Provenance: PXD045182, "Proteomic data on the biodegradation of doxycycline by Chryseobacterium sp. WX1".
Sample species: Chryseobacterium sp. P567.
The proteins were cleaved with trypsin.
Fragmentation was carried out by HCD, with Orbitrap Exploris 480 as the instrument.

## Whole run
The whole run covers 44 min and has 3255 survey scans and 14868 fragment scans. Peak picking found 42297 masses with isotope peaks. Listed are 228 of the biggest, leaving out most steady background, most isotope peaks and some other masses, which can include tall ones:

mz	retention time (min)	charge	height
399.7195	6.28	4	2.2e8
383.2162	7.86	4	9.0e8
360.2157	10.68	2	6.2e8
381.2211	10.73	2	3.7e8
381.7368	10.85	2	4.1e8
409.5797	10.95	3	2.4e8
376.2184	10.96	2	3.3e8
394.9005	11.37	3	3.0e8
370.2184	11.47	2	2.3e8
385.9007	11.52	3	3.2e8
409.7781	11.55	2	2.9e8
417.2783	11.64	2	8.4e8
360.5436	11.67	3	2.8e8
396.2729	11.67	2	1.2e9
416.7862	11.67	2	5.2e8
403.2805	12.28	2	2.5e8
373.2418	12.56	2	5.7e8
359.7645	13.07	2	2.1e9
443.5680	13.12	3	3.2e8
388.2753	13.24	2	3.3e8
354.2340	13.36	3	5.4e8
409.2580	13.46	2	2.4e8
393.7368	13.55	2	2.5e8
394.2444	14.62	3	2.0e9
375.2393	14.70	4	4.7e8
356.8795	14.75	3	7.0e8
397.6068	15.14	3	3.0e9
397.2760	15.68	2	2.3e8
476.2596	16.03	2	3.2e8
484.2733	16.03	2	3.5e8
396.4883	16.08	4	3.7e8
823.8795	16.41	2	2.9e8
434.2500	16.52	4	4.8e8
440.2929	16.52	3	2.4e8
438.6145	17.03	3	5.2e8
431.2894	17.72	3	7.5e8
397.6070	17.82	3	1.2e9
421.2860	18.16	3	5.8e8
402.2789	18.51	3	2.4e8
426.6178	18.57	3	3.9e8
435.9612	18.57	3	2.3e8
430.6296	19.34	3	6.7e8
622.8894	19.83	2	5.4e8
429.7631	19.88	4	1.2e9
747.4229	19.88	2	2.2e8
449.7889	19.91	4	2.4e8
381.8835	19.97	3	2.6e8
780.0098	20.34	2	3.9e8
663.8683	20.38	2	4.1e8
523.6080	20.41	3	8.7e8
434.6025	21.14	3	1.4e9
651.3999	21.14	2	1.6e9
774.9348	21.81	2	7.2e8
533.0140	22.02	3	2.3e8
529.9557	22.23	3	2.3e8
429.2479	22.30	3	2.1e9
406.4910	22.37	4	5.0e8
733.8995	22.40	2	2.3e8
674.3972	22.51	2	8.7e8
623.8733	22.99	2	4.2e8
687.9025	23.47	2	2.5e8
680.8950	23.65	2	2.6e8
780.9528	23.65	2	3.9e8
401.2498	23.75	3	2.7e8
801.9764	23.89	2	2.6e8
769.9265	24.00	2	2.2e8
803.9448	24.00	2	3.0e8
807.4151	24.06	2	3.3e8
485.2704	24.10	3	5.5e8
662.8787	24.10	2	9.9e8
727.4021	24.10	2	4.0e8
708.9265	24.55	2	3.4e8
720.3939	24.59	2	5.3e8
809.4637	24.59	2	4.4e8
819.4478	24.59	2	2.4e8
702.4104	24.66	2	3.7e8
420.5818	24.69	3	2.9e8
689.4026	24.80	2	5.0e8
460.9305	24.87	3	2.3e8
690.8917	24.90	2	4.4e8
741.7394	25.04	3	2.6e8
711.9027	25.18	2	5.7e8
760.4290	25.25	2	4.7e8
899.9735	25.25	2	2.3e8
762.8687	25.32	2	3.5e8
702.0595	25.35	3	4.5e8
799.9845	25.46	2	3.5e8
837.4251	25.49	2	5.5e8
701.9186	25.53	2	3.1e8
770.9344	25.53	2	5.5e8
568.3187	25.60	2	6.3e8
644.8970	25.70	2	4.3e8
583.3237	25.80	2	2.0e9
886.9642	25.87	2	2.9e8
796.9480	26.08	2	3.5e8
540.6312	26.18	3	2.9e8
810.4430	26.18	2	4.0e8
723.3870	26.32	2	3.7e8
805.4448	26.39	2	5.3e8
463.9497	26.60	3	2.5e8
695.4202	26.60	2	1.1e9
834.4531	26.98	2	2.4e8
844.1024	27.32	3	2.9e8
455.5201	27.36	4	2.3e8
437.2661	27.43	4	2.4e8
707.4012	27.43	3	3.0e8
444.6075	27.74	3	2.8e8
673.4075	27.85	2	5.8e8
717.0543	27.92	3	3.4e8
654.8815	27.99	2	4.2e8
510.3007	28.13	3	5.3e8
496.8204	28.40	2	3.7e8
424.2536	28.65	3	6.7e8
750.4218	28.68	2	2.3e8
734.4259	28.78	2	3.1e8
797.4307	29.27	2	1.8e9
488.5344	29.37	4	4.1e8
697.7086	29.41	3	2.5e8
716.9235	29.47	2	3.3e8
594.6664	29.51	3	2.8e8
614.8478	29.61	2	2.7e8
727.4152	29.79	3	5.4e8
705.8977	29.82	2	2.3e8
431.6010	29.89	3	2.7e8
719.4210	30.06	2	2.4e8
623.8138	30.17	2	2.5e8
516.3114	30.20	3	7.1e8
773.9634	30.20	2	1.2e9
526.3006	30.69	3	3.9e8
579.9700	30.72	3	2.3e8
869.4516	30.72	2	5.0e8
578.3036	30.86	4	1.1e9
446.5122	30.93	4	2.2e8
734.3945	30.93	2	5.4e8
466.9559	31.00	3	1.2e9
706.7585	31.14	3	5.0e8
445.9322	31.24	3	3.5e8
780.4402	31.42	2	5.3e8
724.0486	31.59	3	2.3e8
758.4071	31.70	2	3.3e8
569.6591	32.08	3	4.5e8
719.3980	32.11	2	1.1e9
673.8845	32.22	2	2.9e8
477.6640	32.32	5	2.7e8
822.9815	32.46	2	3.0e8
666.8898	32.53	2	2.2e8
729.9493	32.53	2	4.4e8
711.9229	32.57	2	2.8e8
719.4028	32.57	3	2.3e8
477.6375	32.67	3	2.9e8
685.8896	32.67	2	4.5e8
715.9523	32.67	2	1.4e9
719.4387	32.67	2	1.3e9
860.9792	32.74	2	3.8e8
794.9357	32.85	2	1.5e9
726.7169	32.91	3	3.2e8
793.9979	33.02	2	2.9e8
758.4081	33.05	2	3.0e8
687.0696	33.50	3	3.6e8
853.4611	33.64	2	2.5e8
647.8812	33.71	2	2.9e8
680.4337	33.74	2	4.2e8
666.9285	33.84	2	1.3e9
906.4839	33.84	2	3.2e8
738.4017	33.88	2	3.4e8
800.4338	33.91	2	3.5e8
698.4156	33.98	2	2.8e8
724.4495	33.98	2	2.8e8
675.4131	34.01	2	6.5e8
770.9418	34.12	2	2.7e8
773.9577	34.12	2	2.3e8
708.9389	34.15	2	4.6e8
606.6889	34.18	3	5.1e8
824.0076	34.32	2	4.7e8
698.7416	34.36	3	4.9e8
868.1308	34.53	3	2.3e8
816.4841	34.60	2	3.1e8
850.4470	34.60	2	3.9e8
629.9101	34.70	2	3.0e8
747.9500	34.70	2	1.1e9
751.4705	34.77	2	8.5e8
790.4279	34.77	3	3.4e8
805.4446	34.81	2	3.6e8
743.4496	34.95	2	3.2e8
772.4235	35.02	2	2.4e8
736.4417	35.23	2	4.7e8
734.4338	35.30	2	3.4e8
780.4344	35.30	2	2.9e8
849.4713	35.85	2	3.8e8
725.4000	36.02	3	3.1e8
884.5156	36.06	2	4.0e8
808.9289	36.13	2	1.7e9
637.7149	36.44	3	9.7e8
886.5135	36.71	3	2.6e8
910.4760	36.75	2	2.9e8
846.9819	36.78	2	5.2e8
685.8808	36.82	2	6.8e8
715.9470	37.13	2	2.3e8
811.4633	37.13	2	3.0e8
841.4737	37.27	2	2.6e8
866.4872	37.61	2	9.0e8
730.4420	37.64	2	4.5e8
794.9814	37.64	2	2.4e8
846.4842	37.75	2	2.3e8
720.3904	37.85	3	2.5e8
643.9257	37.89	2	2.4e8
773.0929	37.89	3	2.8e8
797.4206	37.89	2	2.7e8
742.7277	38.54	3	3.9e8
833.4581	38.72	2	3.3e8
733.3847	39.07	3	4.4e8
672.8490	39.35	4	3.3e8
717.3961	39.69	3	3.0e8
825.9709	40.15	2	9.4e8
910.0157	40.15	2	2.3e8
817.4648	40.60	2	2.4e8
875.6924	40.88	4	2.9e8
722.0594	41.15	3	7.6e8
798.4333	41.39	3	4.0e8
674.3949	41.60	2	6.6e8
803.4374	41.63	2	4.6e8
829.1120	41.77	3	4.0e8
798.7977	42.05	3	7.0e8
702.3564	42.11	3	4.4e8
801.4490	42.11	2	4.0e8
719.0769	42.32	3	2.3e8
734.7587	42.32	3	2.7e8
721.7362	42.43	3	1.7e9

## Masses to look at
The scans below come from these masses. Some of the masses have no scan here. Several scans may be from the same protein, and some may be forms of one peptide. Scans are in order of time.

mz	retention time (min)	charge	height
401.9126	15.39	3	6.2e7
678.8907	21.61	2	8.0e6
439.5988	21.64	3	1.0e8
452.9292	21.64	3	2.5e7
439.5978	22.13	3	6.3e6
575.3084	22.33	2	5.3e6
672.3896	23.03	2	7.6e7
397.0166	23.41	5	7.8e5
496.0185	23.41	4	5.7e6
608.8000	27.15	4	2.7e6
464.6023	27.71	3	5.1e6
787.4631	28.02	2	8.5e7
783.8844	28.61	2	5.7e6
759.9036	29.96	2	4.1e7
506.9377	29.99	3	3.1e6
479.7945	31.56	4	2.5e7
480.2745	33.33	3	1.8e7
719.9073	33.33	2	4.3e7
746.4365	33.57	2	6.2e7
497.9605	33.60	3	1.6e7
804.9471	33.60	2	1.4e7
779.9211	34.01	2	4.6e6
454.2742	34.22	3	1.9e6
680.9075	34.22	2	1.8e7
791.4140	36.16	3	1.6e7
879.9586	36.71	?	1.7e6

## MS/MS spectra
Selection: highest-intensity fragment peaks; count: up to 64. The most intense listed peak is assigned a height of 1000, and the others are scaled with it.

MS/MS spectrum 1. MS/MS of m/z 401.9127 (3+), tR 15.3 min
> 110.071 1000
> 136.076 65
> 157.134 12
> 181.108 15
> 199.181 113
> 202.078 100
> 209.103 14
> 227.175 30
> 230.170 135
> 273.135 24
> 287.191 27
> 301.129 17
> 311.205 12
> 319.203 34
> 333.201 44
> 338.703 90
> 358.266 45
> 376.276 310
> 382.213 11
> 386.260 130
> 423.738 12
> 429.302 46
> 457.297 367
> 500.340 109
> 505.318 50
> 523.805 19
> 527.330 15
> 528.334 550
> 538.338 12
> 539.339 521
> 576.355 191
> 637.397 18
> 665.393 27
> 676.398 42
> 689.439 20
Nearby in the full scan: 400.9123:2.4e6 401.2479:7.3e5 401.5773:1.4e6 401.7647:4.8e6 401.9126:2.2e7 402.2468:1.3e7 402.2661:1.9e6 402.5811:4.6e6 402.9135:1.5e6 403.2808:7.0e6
Candidate: (tmt)-GVAAHYK(tmt)
Chance of being right: 0.99
Alternatives: n/a
Matched peaks:
- 376.276: y1+
- 539.339: y2+
- 676.398: y3+
- 338.703: y3++
- 287.191: b1+
- 386.260: b2+
- 457.297: b3+
- 528.334: b4+
- 665.393: b5+
- 333.201: b5++
- 358.266: a2+
- 429.302: a3+
- 500.340: a4+
- 637.397: a5+
- 181.108: AH-CO internal
- 209.103: AH internal
- 273.135: HY-CO internal
- 301.129: HY internal
- 110.071: H immonium
- 136.076: Y immonium
- 230.170: tag ion

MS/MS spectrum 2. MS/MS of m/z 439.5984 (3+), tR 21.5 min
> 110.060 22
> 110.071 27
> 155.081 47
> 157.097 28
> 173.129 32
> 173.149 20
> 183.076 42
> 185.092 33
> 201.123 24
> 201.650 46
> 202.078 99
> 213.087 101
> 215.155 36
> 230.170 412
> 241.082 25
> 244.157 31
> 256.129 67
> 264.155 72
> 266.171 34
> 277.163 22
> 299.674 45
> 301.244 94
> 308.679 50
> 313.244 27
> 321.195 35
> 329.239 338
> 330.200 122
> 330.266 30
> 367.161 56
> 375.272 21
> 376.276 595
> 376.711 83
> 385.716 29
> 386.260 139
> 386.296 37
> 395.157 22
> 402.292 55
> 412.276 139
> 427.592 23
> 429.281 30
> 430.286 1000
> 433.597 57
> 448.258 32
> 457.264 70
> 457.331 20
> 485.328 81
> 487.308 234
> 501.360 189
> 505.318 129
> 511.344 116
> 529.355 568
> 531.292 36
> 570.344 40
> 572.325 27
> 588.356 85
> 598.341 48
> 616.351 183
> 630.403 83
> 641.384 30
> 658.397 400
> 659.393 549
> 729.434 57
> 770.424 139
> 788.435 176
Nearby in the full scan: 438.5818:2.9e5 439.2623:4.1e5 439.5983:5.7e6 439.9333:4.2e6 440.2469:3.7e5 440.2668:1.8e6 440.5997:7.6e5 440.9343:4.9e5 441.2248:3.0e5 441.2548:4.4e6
Candidate: (tmt)-VTVEAT(-h2o)EK(tmt)
Chance of being right: 0.85
Alternatives: n/a
Matched peaks:
- 376.276: y1+
- 505.318: y2+
- 588.356: y3+
- 659.393: y4+
- 330.200: y4++
- 788.435: y5+
- 329.239: b1+
- 430.286: b2+
- 529.355: b3+
- 658.397: b4+
- 729.434: b5+
- 487.308: y2-H2O+
- 244.157: y2-H2O++
- 570.344: y3-H2O+
- 641.384: y4-H2O+
- 321.195: y4-H2O++
- 770.424: y5-H2O+
- 385.716: y5-H2O++
- 412.276: b2-H2O+
- 511.344: b3-H2O+
- 301.244: a1+
- 402.292: a2+
- 501.360: a3+
- 630.403: a4+
- 433.597: parent-H2O+++
- 155.081: AT(-h2o) internal
- 173.129: TV-CO internal
- 185.092: T(-h2o)E-CO internal
- 201.123: TV internal
- 213.087: T(-h2o)E internal
- 230.170: tag ion

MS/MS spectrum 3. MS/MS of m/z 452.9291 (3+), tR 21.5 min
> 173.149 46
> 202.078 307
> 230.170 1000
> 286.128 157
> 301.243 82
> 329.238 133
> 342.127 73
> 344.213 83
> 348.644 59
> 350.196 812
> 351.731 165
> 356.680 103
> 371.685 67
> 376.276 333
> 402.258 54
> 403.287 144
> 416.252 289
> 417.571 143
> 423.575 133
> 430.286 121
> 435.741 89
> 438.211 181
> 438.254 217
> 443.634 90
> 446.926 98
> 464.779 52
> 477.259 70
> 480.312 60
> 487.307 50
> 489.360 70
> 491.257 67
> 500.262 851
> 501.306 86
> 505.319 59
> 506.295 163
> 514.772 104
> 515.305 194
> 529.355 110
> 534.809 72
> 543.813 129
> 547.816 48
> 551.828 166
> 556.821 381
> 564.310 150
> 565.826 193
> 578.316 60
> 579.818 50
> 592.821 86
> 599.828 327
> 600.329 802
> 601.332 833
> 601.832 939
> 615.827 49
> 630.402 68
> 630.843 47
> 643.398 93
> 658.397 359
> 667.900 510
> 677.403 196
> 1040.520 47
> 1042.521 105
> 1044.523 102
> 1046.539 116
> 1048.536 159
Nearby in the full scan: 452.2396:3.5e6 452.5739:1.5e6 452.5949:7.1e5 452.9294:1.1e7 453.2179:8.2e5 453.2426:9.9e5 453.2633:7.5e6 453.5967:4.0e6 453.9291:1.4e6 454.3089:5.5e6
Relative to scan 2, the neutral mass is about 39.99 Da heavier. Recurring here: that scan's b1+, b2+, b3+, b4+ and y1+. Moved by the same mass, divided by the ion's charge: that scan's y4++ to 350.196.
Candidate: (tmt)-VTVEATEK(tmt) plus a sodium ion in place of a proton (+21.982 Da), site not determined
Chance of being right: 0.90
Alternatives: n/a
Matched peaks:
- 376.276: y1+
- 350.196: y4++
- 514.772: y7++
- 329.238: b1+
- 430.286: b2+
- 529.355: b3+
- 658.397: b4+
- 301.243: a1+
- 630.402: a4+
- 446.926: parent-H2O+++
- 230.170: tag ion

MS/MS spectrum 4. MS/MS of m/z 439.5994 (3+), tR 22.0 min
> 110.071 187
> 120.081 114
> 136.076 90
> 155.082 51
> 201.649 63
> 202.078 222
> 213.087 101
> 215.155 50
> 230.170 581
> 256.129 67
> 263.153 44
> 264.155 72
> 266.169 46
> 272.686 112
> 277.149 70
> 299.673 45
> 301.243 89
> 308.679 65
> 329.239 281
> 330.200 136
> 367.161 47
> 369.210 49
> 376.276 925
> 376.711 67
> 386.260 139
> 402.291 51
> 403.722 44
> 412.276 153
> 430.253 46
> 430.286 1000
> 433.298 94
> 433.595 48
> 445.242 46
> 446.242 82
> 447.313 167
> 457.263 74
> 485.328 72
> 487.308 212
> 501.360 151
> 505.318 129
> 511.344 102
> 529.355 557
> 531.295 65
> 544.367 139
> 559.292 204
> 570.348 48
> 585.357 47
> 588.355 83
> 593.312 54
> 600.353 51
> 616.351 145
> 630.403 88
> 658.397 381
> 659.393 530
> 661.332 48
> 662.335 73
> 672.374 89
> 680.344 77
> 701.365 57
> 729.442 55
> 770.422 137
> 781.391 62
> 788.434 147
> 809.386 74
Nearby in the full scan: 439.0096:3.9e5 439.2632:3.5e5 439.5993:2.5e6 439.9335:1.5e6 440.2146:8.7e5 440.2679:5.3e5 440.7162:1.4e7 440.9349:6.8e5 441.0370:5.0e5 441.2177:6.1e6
Same precursor as scan 2. The peaks in common include that scan's b3+, b4+, y1+, y2+, y3+, y4+, y4++ and y5+.
Candidate: (tmt)-VTVEAT(-h2o)EK(tmt)
Chance of being right: 0.90
Alternatives: n/a
Matched peaks:
- 376.276: y1+
- 505.318: y2+
- 588.355: y3+
- 659.393: y4+
- 330.200: y4++
- 788.434: y5+
- 329.239: b1+
- 430.286: b2+
- 529.355: b3+
- 658.397: b4+
- 487.308: y2-H2O+
- 570.348: y3-H2O+
- 770.422: y5-H2O+
- 412.276: b2-H2O+
- 511.344: b3-H2O+
- 301.243: a1+
- 402.291: a2+
- 501.360: a3+
- 630.403: a4+
- 433.595: parent-H2O+++
- 155.082: AT(-h2o) internal
- 213.087: T(-h2o)E internal
- 230.170: tag ion

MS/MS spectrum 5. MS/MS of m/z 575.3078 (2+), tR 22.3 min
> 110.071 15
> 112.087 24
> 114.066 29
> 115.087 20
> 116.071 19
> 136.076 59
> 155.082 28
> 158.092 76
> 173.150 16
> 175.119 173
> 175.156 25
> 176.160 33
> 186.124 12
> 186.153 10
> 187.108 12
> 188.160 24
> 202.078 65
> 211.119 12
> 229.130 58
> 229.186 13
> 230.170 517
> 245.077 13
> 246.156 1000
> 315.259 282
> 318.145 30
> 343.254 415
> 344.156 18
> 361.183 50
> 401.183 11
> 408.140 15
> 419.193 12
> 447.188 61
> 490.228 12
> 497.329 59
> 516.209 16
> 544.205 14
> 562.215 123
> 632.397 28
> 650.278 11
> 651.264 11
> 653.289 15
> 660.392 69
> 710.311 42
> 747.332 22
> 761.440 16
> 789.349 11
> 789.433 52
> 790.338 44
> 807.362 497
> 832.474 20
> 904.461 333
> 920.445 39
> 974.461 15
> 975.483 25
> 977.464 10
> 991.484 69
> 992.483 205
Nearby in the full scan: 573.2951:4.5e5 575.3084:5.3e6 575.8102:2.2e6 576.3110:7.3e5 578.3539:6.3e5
Candidate: (tmt)-LPGYEDAR
Chance of being right: 0.99
Alternatives: n/a
Matched peaks:
- 175.119: y1+
- 246.156: y2+
- 361.183: y3+
- 490.228: y4+
- 653.289: y5+
- 710.311: y6+
- 807.362: y7+
- 343.254: b1+
- 497.329: b3+
- 660.392: b4+
- 789.433: b5+
- 904.461: b6+
- 158.092: y1-NH3+
- 229.130: y2-NH3+
- 344.156: y3-NH3+
- 318.145: y5-H2O++
- 789.349: y7-H2O+
- 790.338: y7-NH3+
- 315.259: a1+
- 632.397: a4+
- 761.440: a5+
- 155.082: PG internal
- 245.077: ED internal
- 408.140: YED internal
- 447.188: PGYE internal
- 562.215: PGYED internal
- 112.087: R-NH3 immonium
- 136.076: Y immonium
- 230.170: tag ion

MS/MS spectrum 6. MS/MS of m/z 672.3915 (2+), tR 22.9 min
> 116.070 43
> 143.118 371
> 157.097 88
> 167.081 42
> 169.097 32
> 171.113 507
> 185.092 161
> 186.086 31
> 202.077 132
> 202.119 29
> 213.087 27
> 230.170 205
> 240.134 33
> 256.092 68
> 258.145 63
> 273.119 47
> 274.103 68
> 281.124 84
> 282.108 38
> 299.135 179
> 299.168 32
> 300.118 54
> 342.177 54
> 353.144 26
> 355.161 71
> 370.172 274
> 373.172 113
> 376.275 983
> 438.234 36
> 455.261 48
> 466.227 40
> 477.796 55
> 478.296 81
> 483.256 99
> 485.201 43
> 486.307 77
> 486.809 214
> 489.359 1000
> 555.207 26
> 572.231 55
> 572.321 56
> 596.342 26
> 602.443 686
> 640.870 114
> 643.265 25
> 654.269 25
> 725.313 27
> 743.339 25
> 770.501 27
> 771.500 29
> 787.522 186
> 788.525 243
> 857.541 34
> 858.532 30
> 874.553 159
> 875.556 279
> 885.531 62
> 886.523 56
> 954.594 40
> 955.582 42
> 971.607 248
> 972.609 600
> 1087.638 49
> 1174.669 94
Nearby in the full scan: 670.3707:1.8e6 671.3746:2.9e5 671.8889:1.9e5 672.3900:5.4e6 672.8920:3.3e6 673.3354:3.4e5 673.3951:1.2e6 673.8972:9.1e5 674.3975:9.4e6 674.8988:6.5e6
Candidate: VASDPSNALIK(tmt)
Chance of being right: 0.99
Alternatives: n/a
Matched peaks:
- 376.275: y1+
- 489.359: y2+
- 602.443: y3+
- 787.522: y5+
- 874.553: y6+
- 971.607: y7+
- 486.307: y7++
- 171.113: b2+
- 258.145: b3+
- 373.172: b4+
- 770.501: y5-NH3+
- 477.796: y7-NH3++
- 240.134: b3-H2O+
- 355.161: b4-H2O+
- 654.269: b7-NH3+
- 725.313: b8-NH3+
- 143.118: a2+
- 157.097: PS-CO internal
- 167.081: PS-H2O internal
- 185.092: PS internal
- 186.086: NA internal
- 213.087: DP internal
- 256.092: ASD-H2O internal
- 273.119: SNA internal
- 274.103: ASD internal
- 281.124: PSN-H2O internal
- 282.108: SDP-H2O internal
- 299.135: PSN internal
- 299.168: NAL internal
- 300.118: SDP internal
- 370.172: PSNA internal
- 483.256: PSNAL internal
- 596.342: PSNALI internal
- 230.170: tag ion

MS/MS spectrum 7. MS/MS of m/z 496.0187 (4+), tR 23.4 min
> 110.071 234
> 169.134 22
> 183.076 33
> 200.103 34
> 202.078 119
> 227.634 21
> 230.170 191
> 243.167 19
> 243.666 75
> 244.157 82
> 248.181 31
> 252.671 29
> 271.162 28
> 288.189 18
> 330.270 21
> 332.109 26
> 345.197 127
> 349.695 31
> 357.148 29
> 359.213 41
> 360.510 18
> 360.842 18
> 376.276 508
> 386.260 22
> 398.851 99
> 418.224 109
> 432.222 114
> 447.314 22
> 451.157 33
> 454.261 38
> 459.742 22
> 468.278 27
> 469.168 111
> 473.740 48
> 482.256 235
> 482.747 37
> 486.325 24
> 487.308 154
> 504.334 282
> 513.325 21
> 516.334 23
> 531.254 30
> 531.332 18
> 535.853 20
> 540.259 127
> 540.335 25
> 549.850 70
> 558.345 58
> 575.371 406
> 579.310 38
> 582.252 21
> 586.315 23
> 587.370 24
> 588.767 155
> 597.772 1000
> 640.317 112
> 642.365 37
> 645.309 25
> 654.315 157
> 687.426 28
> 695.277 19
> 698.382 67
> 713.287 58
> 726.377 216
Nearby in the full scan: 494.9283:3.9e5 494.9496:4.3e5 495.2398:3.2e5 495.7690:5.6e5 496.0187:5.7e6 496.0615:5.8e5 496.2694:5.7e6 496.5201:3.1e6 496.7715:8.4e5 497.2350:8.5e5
Candidate: (tmt)-DHPFHTDDLVAQK(tmt)
Chance of being right: 0.99
Alternatives: n/a
Matched peaks:
- 376.276: y1+
- 504.334: y2+
- 252.671: y2++
- 575.371: y3+
- 288.189: y3++
- 345.197: b1+
- 482.256: b2+
- 579.310: b3+
- 726.377: b4+
- 432.222: b5++
- 482.747: b6++
- 540.259: b7++
- 360.510: b7+++
- 597.772: b8++
- 398.851: b8+++
- 654.315: b9++
- 486.325: y2-H2O+
- 487.308: y2-NH3+
- 244.157: y2-NH3++
- 558.345: y3-NH3+
- 473.740: b6-H2O++
- 531.254: b7-H2O++
- 588.767: b8-H2O++
- 645.309: b9-H2O++
- 454.261: a2+
- 698.382: a4+
- 200.103: AQ internal
- 332.109: TDD internal
- 469.168: HTDD internal
- 713.287: PFHTDD internal
- 110.071: H immonium
- 230.170: tag ion
- 360.842: b7+++ 13C

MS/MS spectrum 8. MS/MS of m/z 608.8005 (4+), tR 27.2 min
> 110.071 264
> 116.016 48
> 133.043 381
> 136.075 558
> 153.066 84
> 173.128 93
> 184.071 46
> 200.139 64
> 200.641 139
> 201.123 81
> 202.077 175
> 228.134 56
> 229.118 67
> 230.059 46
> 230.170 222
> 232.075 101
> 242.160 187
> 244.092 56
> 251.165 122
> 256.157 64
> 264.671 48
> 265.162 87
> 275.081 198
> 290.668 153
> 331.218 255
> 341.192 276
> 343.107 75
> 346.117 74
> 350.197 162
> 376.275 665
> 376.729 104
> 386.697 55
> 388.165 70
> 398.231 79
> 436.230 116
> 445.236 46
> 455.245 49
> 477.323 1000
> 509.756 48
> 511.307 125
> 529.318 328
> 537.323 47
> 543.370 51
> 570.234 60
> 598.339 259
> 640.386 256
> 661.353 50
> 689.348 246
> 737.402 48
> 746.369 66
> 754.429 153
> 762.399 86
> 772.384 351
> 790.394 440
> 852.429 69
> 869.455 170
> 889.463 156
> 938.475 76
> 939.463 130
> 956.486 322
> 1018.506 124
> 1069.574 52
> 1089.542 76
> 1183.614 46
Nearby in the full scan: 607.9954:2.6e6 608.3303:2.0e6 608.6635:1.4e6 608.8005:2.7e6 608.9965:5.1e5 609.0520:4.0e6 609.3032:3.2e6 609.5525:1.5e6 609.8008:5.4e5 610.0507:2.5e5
Candidate: no confident match

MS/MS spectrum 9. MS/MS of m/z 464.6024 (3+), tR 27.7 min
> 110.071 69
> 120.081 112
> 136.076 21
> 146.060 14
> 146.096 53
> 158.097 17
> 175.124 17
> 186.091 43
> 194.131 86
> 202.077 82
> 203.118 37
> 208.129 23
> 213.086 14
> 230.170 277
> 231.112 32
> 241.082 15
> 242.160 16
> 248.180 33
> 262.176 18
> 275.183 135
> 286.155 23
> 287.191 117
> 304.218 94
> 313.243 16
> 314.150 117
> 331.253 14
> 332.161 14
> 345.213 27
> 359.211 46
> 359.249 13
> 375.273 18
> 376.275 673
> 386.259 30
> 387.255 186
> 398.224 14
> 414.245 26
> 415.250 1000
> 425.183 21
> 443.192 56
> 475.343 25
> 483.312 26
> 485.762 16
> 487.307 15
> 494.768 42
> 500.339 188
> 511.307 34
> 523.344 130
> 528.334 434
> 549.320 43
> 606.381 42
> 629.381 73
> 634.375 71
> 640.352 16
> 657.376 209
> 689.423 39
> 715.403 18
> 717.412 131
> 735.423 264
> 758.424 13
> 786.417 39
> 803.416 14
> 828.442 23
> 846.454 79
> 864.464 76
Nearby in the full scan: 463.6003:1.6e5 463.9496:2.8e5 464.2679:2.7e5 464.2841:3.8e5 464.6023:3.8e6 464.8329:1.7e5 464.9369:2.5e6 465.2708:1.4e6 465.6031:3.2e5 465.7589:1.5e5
Candidate: (tmt)-GQLEET(-h2o)FK(tmt)
Chance of being right: 0.90
Alternatives: n/a
Matched peaks:
- 376.275: y1+
- 523.344: y2+
- 262.176: y2++
- 606.381: y3+
- 735.423: y4+
- 864.464: y5+
- 287.191: b1+
- 415.250: b2+
- 528.334: b3+
- 657.376: b4+
- 786.417: b5+
- 359.249: y1-NH3+
- 717.412: y4-H2O+
- 359.211: y4-H2O++
- 846.454: y5-H2O+
- 398.224: b2-NH3+
- 511.307: b3-NH3+
- 640.352: b4-NH3+
- 387.255: a2+
- 500.339: a3+
- 629.381: a4+
- 758.424: a5+
- 203.118: T(-h2o)F-CO internal
- 213.086: ET(-h2o) internal
- 231.112: T(-h2o)F internal
- 120.081: F immonium
- 230.170: tag ion

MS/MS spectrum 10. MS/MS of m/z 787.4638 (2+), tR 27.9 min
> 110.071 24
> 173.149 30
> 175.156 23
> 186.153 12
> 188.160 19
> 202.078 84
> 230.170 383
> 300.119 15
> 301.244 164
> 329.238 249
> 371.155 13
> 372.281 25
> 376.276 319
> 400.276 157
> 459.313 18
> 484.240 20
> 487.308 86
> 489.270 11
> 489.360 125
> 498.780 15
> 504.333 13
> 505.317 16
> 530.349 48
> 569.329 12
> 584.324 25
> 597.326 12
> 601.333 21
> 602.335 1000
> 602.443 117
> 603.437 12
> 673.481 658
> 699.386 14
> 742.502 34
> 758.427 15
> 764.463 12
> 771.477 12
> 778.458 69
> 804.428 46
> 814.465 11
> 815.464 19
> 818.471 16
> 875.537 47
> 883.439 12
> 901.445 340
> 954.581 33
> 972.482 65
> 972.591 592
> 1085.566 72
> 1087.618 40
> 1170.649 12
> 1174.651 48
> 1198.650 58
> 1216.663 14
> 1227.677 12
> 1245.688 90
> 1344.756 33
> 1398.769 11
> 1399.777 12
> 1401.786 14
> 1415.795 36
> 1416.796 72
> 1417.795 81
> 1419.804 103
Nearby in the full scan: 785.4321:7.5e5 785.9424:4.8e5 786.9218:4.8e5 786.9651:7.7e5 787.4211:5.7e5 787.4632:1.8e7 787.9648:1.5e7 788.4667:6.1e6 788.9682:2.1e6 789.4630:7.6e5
Relative to scan 6, this peptide measures about 230.14 Da heavier. Shared peaks include scan 6's y1+, y2+ and y3+.
Candidate: (tmt)-VASDPSN(deam)ALIK(tmt)
Chance of being right: 0.99
Alternatives: n/a
Matched peaks:
- 376.276: y1+
- 489.360: y2+
- 602.443: y3+
- 673.481: y4+
- 875.537: y6+
- 972.591: y7+
- 1087.618: y8+
- 1174.651: y9+
- 1245.688: y10+
- 329.238: b1+
- 400.276: b2+
- 487.308: b3+
- 602.335: b4+
- 699.386: b5+
- 901.445: b7+
- 972.482: b8+
- 1085.566: b9+
- 1198.650: b10+
- 771.477: y5-NH3+
- 954.581: y7-H2O+
- 1227.677: y10-H2O+
- 584.324: b4-H2O+
- 883.439: b7-H2O+
- 301.244: a1+
- 372.281: a2+
- 459.313: a3+
- 1170.649: a10+
- 778.458: parent-H2O++
- 300.119: SDP internal
- 371.155: ASDP internal
- 484.240: PSN(deam)AL internal
- 597.326: PSN(deam)ALI internal
- 230.170: tag ion

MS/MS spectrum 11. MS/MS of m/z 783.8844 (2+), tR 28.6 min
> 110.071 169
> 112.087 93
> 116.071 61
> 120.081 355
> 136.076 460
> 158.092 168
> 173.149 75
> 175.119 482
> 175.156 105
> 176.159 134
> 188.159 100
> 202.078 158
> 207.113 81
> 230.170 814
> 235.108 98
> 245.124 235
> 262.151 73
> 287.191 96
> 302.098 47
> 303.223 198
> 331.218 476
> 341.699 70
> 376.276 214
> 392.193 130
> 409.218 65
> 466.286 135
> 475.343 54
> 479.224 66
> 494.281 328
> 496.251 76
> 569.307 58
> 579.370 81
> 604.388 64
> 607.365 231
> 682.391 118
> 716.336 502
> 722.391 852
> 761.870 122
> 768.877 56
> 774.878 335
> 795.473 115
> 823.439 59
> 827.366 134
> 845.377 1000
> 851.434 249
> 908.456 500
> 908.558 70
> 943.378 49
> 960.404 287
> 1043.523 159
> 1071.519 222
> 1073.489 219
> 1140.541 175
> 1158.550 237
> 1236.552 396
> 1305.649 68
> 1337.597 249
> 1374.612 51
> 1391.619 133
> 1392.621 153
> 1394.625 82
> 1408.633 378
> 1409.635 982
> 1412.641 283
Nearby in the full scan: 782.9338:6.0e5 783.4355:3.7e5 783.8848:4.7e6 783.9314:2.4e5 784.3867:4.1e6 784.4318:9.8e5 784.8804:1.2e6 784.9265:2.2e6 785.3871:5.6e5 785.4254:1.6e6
Candidate: (tmt)-TYIDEGYSFSR
Chance of being right: 0.99
Alternatives: n/a
Matched peaks:
- 175.119: y1+
- 262.151: y2+
- 409.218: y3+
- 496.251: y4+
- 716.336: y6+
- 845.377: y7+
- 960.404: y8+
- 1073.489: y9+
- 1236.552: y10+
- 331.218: b1+
- 494.281: b2+
- 607.365: b3+
- 722.391: b4+
- 851.434: b5+
- 908.456: b6+
- 1071.519: b7+
- 1158.550: b8+
- 158.092: y1-NH3+
- 245.124: y2-NH3+
- 392.193: y3-NH3+
- 479.224: y4-NH3+
- 827.366: y7-H2O+
- 943.378: y8-NH3+
- 1140.541: b8-H2O+
- 303.223: a1+
- 466.286: a2+
- 579.370: a3+
- 823.439: a5+
- 1043.523: a7+
- 774.878: parent-H2O++
- 207.113: SF-CO internal
- 235.108: SF internal
- 302.098: DEG internal
- 112.087: R-NH3 immonium
- 120.081: F immonium
- 136.076: Y immonium
- 230.170: tag ion

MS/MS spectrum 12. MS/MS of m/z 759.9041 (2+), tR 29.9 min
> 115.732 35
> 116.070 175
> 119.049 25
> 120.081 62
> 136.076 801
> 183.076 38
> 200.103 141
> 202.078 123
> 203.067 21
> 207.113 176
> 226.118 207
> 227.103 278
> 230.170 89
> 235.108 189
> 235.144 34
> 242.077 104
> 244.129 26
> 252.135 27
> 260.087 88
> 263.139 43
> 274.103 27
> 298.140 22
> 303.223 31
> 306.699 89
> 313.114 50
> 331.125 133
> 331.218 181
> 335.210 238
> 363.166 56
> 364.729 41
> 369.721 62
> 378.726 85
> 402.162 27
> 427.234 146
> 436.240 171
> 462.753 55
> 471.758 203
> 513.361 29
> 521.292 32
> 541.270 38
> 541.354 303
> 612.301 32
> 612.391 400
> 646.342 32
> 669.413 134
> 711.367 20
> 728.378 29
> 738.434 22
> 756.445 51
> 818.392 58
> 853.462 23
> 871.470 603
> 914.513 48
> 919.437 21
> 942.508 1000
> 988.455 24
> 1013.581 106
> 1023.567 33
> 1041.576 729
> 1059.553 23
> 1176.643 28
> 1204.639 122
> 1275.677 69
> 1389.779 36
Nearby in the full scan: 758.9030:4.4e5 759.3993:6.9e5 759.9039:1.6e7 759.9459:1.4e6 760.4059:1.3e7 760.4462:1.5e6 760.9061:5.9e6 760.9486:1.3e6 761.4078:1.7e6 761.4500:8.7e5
Candidate: (tmt)-TPLAGSDAVYAQP
Chance of being right: 0.99
Alternatives: n/a
Matched peaks:
- 116.070: y1+
- 244.129: y2+
- 331.218: b1+
- 541.354: b3+
- 612.391: b4+
- 669.413: b5+
- 756.445: b6+
- 871.470: b7+
- 942.508: b8+
- 1041.576: b9+
- 1204.639: b10+
- 1275.677: b11+
- 226.118: y2-H2O+
- 227.103: y2-NH3+
- 298.140: y3-NH3+
- 738.434: b6-H2O+
- 853.462: b7-H2O+
- 1023.567: b9-H2O+
- 303.223: a1+
- 513.361: a3+
- 914.513: a8+
- 1013.581: a9+
- 1176.643: a10+
- 200.103: AQ internal
- 203.067: SD internal
- 207.113: YA-CO internal
- 235.108: YA internal
- 235.144: VY-CO internal
- 242.077: GSD-H2O internal
- 260.087: GSD internal
- 263.139: VY internal
- 274.103: SDA internal
- 331.125: AGSD internal
- 363.166: YAQ internal
- 136.076: Y immonium
- 230.170: tag ion

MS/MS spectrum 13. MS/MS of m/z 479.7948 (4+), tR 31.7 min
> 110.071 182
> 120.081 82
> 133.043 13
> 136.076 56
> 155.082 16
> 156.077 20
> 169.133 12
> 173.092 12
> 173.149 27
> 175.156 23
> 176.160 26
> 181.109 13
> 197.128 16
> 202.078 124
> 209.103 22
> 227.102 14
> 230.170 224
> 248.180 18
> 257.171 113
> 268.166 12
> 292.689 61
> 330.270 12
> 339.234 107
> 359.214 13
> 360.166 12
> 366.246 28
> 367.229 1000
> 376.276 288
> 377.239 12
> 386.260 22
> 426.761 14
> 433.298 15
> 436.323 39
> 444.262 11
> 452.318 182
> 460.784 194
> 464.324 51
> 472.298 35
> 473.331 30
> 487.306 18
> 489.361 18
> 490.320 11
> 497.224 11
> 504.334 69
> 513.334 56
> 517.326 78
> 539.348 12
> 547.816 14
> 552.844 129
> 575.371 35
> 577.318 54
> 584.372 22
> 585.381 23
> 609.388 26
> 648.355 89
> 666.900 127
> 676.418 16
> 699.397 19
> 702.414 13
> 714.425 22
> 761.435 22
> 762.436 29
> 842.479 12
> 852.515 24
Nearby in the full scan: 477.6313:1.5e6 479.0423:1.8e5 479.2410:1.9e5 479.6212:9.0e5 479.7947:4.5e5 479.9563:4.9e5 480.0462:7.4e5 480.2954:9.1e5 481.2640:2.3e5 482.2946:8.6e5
Candidate: (tmt)-K(tmt)AFDIALDAHK(tmt)
Chance of being right: 0.99
Alternatives: n/a
Matched peaks:
- 376.276: y1+
- 513.334: y2+
- 257.171: y2++
- 584.372: y3+
- 292.689: y3++
- 699.397: y4+
- 460.784: b4++
- 517.326: b5++
- 552.844: b6++
- 609.388: b7++
- 666.900: b8++
- 702.414: b9++
- 762.436: b10-NH3++
- 110.071: H immonium
- 120.081: F immonium
- 230.170: tag ion

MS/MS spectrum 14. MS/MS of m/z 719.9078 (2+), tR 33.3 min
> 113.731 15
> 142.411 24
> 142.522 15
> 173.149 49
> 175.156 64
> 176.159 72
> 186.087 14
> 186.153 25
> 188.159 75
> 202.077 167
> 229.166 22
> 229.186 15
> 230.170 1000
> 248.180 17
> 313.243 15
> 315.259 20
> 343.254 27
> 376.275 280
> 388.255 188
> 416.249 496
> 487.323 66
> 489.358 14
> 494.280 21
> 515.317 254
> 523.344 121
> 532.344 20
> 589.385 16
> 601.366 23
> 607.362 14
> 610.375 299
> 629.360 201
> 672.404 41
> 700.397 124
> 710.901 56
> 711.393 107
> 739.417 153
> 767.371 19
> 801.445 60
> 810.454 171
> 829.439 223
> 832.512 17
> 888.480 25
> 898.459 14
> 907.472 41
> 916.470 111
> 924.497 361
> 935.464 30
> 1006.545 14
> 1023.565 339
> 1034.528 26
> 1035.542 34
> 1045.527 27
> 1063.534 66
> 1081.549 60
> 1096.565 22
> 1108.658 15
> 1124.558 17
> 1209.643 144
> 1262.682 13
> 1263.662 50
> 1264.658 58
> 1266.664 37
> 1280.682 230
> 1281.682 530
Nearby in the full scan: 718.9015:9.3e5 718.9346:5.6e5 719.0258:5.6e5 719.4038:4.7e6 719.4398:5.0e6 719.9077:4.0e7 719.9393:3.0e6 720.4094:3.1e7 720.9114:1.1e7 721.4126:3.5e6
Candidate: (tmt)-WVNAESFK(tmt)
Chance of being right: 0.99
Alternatives: n/a
Matched peaks:
- 376.275: y1+
- 523.344: y2+
- 610.375: y3+
- 739.417: y4+
- 810.454: y5+
- 924.497: y6+
- 1023.565: y7+
- 416.249: b1+
- 515.317: b2+
- 629.360: b3+
- 700.397: b4+
- 829.439: b5+
- 916.470: b6+
- 1063.534: b7+
- 907.472: y6-NH3+
- 1006.545: y7-NH3+
- 898.459: b6-H2O+
- 1045.527: b7-H2O+
- 388.255: a1+
- 487.323: a2+
- 601.366: a3+
- 672.404: a4+
- 801.445: a5+
- 888.480: a6+
- 1035.542: a7+
- 710.901: parent-H2O++
- 711.393: parent-NH3++
- 186.087: NA internal
- 230.170: tag ion

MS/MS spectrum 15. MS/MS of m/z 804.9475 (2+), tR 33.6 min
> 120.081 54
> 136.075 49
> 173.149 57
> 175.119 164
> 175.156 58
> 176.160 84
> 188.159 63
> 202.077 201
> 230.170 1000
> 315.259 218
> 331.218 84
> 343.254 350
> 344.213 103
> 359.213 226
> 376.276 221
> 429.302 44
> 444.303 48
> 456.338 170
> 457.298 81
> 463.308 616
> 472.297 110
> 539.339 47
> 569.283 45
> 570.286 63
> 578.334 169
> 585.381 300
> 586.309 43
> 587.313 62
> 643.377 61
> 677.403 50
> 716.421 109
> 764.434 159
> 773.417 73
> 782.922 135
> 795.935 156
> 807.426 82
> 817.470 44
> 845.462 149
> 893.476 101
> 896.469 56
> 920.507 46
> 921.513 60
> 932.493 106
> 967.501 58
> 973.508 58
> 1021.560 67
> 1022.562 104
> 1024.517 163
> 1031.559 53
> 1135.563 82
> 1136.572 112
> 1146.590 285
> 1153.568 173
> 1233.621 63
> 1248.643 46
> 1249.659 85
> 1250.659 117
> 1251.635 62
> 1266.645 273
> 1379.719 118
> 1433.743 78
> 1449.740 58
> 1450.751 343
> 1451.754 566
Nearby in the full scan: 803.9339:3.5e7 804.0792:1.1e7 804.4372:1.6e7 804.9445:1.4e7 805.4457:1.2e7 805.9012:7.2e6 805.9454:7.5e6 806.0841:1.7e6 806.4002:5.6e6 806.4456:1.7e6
Candidate: (tmt)-ILEMESVDSK(tmt)
Chance of being right: 0.99
Alternatives: n/a
Matched peaks:
- 376.276: y1+
- 463.308: y2+
- 578.334: y3+
- 677.403: y4+
- 764.434: y5+
- 893.476: y6+
- 1024.517: y7+
- 1153.568: y8+
- 1266.645: y9+
- 343.254: b1+
- 456.338: b2+
- 585.381: b3+
- 716.421: b4+
- 845.462: b5+
- 932.493: b6+
- 1031.559: b7+
- 1146.590: b8+
- 1233.621: b9+
- 1248.643: y9-H2O+
- 315.259: a1+
- 817.470: a5+
- 230.170: tag ion

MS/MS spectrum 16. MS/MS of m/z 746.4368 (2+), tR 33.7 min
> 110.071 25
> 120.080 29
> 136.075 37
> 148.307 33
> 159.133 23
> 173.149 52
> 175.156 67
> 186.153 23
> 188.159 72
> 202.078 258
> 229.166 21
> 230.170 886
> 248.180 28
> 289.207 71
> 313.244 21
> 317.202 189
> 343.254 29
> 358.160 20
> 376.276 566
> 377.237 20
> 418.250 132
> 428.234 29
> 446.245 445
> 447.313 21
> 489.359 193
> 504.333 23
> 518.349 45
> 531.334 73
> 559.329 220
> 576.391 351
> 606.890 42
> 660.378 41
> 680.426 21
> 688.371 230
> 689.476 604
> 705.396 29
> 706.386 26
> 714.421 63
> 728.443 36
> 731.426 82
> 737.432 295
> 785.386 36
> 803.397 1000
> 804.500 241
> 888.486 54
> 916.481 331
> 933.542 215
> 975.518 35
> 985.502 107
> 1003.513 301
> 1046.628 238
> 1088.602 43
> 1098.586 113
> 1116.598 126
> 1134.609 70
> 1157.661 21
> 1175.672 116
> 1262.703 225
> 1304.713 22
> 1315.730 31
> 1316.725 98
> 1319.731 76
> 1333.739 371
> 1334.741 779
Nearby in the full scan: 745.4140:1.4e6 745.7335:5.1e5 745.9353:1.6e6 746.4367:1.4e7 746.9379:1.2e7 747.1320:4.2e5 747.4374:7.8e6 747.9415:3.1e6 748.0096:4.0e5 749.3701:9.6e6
Candidate: (tmt)-SELEDLSLK(tmt)
Chance of being right: 0.99
Alternatives: n/a
Matched peaks:
- 376.276: y1+
- 489.359: y2+
- 576.391: y3+
- 689.476: y4+
- 804.500: y5+
- 933.542: y6+
- 1046.628: y7+
- 1175.672: y8+
- 317.202: b1+
- 446.245: b2+
- 559.329: b3+
- 688.371: b4+
- 803.397: b5+
- 916.481: b6+
- 1003.513: b7+
- 1116.598: b8+
- 1157.661: y8-H2O+
- 428.234: b2-H2O+
- 785.386: b5-H2O+
- 985.502: b7-H2O+
- 1098.586: b8-H2O+
- 289.207: a1+
- 418.250: a2+
- 531.334: a3+
- 660.378: a4+
- 888.486: a6+
- 975.518: a7+
- 1088.602: a8+
- 737.432: parent-H2O++
- 358.160: LED internal
- 230.170: tag ion

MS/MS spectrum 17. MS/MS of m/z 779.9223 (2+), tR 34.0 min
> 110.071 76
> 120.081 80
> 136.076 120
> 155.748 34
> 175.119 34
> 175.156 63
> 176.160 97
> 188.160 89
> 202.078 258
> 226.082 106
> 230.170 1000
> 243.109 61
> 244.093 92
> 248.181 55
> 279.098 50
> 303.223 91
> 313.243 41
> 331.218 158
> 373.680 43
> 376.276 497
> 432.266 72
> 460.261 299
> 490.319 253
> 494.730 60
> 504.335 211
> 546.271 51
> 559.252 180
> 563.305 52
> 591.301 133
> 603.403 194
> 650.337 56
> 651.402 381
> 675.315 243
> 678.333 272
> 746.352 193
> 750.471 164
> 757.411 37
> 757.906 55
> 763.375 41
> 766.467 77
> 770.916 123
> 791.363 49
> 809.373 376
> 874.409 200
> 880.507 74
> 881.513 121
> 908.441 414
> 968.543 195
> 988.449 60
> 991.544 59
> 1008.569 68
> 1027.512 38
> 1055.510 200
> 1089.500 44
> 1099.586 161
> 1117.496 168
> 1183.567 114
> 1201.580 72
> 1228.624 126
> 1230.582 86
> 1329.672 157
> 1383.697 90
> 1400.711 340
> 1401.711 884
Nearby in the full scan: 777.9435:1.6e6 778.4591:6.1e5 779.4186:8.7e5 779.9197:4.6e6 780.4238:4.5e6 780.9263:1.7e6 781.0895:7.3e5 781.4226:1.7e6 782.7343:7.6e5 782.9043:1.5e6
Candidate: (tmt)-TEMSMVFQK(tmt)
Chance of being right: 0.99
Alternatives: n/a
Matched peaks:
- 376.276: y1+
- 504.335: y2+
- 651.402: y3+
- 750.471: y4+
- 881.513: y5+
- 968.543: y6+
- 1099.586: y7+
- 1228.624: y8+
- 331.218: b1+
- 460.261: b2+
- 591.301: b3+
- 678.333: b4+
- 809.373: b5+
- 908.441: b6+
- 1055.510: b7+
- 1183.567: b8+
- 791.363: b5-H2O+
- 303.223: a1+
- 432.266: a2+
- 563.305: a3+
- 650.337: a4+
- 1027.512: a7+
- 770.916: parent-H2O++
- 120.081: F immonium
- 230.170: tag ion

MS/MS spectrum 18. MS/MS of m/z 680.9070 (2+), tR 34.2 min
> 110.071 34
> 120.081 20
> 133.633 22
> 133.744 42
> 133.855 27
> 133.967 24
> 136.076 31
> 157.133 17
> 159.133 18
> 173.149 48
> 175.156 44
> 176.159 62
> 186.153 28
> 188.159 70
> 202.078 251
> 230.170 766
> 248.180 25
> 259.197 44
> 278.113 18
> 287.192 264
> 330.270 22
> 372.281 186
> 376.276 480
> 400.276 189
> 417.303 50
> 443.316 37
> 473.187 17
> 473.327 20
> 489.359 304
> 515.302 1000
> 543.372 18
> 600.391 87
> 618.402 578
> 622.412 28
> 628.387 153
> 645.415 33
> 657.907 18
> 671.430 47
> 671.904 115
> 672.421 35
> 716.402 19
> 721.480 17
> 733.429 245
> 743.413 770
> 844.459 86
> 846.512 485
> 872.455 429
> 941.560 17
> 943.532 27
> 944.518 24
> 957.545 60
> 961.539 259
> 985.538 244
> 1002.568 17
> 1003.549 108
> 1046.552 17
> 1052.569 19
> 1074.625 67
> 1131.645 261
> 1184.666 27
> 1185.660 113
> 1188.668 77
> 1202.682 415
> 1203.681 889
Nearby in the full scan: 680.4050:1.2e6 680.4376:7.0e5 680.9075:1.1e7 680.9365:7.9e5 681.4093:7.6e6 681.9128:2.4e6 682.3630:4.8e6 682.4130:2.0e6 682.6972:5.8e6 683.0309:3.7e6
Candidate: (tmt)-GIDIDELK(tmt)
Chance of being right: 0.99
Alternatives: n/a
Matched peaks:
- 376.276: y1+
- 489.359: y2+
- 618.402: y3+
- 733.429: y4+
- 846.512: y5+
- 961.539: y6+
- 1074.625: y7+
- 287.192: b1+
- 400.276: b2+
- 515.302: b3+
- 628.387: b4+
- 743.413: b5+
- 872.455: b6+
- 985.538: b7+
- 600.391: y3-H2O+
- 716.402: y4-NH3+
- 943.532: y6-H2O+
- 944.518: y6-NH3+
- 259.197: a1+
- 372.281: a2+
- 844.459: a6+
- 957.545: a7+
- 671.904: parent-H2O++
- 473.187: DIDE internal
- 230.170: tag ion

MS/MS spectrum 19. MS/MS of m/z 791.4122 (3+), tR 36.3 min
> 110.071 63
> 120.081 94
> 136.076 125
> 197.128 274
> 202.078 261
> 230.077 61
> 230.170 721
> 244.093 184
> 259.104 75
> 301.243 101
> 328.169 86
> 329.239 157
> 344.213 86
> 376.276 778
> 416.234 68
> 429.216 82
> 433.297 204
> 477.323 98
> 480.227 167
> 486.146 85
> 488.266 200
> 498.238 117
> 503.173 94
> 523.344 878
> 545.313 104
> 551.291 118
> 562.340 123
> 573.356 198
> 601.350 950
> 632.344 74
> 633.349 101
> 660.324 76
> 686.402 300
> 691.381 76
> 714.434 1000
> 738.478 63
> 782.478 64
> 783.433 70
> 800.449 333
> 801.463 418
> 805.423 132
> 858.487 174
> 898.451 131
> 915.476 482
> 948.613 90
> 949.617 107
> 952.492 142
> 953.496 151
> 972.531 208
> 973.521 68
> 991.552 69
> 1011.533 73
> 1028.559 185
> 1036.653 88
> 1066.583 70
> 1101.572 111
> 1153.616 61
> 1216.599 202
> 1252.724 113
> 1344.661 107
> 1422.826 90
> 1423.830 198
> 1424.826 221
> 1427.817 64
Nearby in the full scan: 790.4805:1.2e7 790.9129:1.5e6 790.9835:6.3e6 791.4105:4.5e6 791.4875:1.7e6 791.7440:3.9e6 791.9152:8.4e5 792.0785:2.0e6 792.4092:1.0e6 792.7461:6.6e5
Candidate: (tmt)-NSGLISGNEDQLDNYFK(tmt)
Chance of being right: 0.99
Alternatives: n/a
Matched peaks:
- 376.276: y1+
- 523.344: y2+
- 686.402: y3+
- 800.449: y4+
- 915.476: y5+
- 1028.559: y6+
- 344.213: b1+
- 488.266: b3+
- 601.350: b4+
- 714.434: b5+
- 801.463: b6+
- 858.487: b7+
- 972.531: b8+
- 1101.572: b9+
- 1216.599: b10+
- 1344.661: b11+
- 898.451: y5-NH3+
- 1011.533: y6-NH3+
- 573.356: a4+
- 230.077: DN internal
- 244.093: NE internal
- 259.104: SGN internal
- 120.081: F immonium
- 136.076: Y immonium
- 230.170: tag ion

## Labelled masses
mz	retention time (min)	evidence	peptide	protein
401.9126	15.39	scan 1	(tmt)-GVAAHYK(tmt)	Bifunctional (P)ppGpp synthetase/guanosine-3',5'-bis(Diphosphate) 3'-pyrophosphohydrolase (A0A411DM37)
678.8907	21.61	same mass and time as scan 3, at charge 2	(tmt)-VTVEATEK(tmt) plus a sodium ion in place of a proton (+21.982 Da), site not determined	Type VI secretion system needle protein Hcp (A0A411DN77)
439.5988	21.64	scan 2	(tmt)-VTVEAT(-h2o)EK(tmt)	Type VI secretion system needle protein Hcp (A0A411DN77)
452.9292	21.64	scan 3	(tmt)-VTVEATEK(tmt) and a sodium ion in place of a proton (+21.982 Da), position not fixed by the fragments	Type VI secretion system needle protein Hcp (A0A411DN77)
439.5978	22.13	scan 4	(tmt)-VTVEAT(-h2o)EK(tmt)	Type VI secretion system needle protein Hcp (A0A411DN77)
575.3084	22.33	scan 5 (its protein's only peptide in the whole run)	(tmt)-LPGYEDAR	Acyltransferase (A0A411DRA2) (rests on one peptide)
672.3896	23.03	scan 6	VASDPSNALIK(tmt)	Type VI secretion system needle protein Hcp (A0A411DN77)
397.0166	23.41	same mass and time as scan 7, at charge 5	(tmt)-DHPFHTDDLVAQK(tmt)	DEAD-box ATP-dependent RNA helicase RhpA (A0A411DR20)
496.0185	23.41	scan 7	(tmt)-DHPFHTDDLVAQK(tmt)	DEAD-box ATP-dependent RNA helicase RhpA (A0A411DR20)
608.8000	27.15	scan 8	unknown	-
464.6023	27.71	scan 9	(tmt)-GQLEET(-h2o)FK(tmt)	Bifunctional (P)ppGpp synthetase/guanosine-3',5'-bis(Diphosphate) 3'-pyrophosphohydrolase (A0A411DM37)
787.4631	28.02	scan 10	(tmt)-VASDPSN(deam)ALIK(tmt)	Type VI secretion system needle protein Hcp (A0A411DN77)
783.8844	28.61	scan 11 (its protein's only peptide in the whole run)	(tmt)-TYIDEGYSFSR	Outer membrane protein/protective antigen OMA87 (A0A411DHR9) (rests on one peptide)
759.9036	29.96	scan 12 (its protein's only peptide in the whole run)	(tmt)-TPLAGSDAVYAQP	accB (rests on one peptide)
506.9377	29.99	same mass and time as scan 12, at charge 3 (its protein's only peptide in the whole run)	(tmt)-TPLAGSDAVYAQP	accB (rests on one peptide)
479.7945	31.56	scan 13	(tmt)-K(tmt)AFDIALDAHK(tmt)	Bifunctional (P)ppGpp synthetase/guanosine-3',5'-bis(Diphosphate) 3'-pyrophosphohydrolase (A0A411DM37)
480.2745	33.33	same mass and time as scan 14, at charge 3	(tmt)-WVNAESFK(tmt)	Bifunctional (P)ppGpp synthetase/guanosine-3',5'-bis(Diphosphate) 3'-pyrophosphohydrolase (A0A411DM37)
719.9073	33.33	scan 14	(tmt)-WVNAESFK(tmt)	Bifunctional (P)ppGpp synthetase/guanosine-3',5'-bis(Diphosphate) 3'-pyrophosphohydrolase (A0A411DM37)
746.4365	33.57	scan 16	(tmt)-SELEDLSLK(tmt)	Bifunctional (P)ppGpp synthetase/guanosine-3',5'-bis(Diphosphate) 3'-pyrophosphohydrolase (A0A411DM37)
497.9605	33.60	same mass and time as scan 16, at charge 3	(tmt)-SELEDLSLK(tmt)	Bifunctional (P)ppGpp synthetase/guanosine-3',5'-bis(Diphosphate) 3'-pyrophosphohydrolase (A0A411DM37)
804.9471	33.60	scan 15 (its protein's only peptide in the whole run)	(tmt)-ILEMESVDSK(tmt)	Methyltransferase (A0A411DIB0) (rests on one peptide)
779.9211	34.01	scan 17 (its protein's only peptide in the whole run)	(tmt)-TEMSMVFQK(tmt)	Glycine betaine/L-proline ABC transporter ATP-binding protein (A0A411DQ66) (rests on one peptide)
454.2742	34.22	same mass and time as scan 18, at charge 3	(tmt)-GIDIDELK(tmt)	DEAD-box ATP-dependent RNA helicase RhpA (A0A411DR20)
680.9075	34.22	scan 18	(tmt)-GIDIDELK(tmt)	DEAD-box ATP-dependent RNA helicase RhpA (A0A411DR20)
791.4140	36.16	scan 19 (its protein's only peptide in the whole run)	(tmt)-NSGLISGNEDQLDNYFK(tmt)	glsA (rests on one peptide)
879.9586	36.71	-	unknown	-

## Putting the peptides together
- Scans 1, 9, 13, 14 and 16: 5 peptides of Bifunctional (P)ppGpp synthetase/guanosine-3',5'-bis(Diphosphate) 3'-pyrophosphohydrolase (EU348_09635, A0A411DM37, Chryseobacterium indologenes). These scans cover residues 37-47, 192-200, 351-357, 651-658 and 713-720 of its 736 residues.
- Scans 2, 3, 4, 6 and 10: 2 peptides of Type VI secretion system needle protein Hcp (EU348_11755, A0A411DN77, Chryseobacterium indologenes). These scans cover residues 37-55 of its 137 residues.
- Scans 7 and 18: 2 peptides of DEAD-box ATP-dependent RNA helicase RhpA (EU348_16925, A0A411DR20, Chryseobacterium indologenes). These scans cover residues 305-312 and 370-382 of its 434 residues.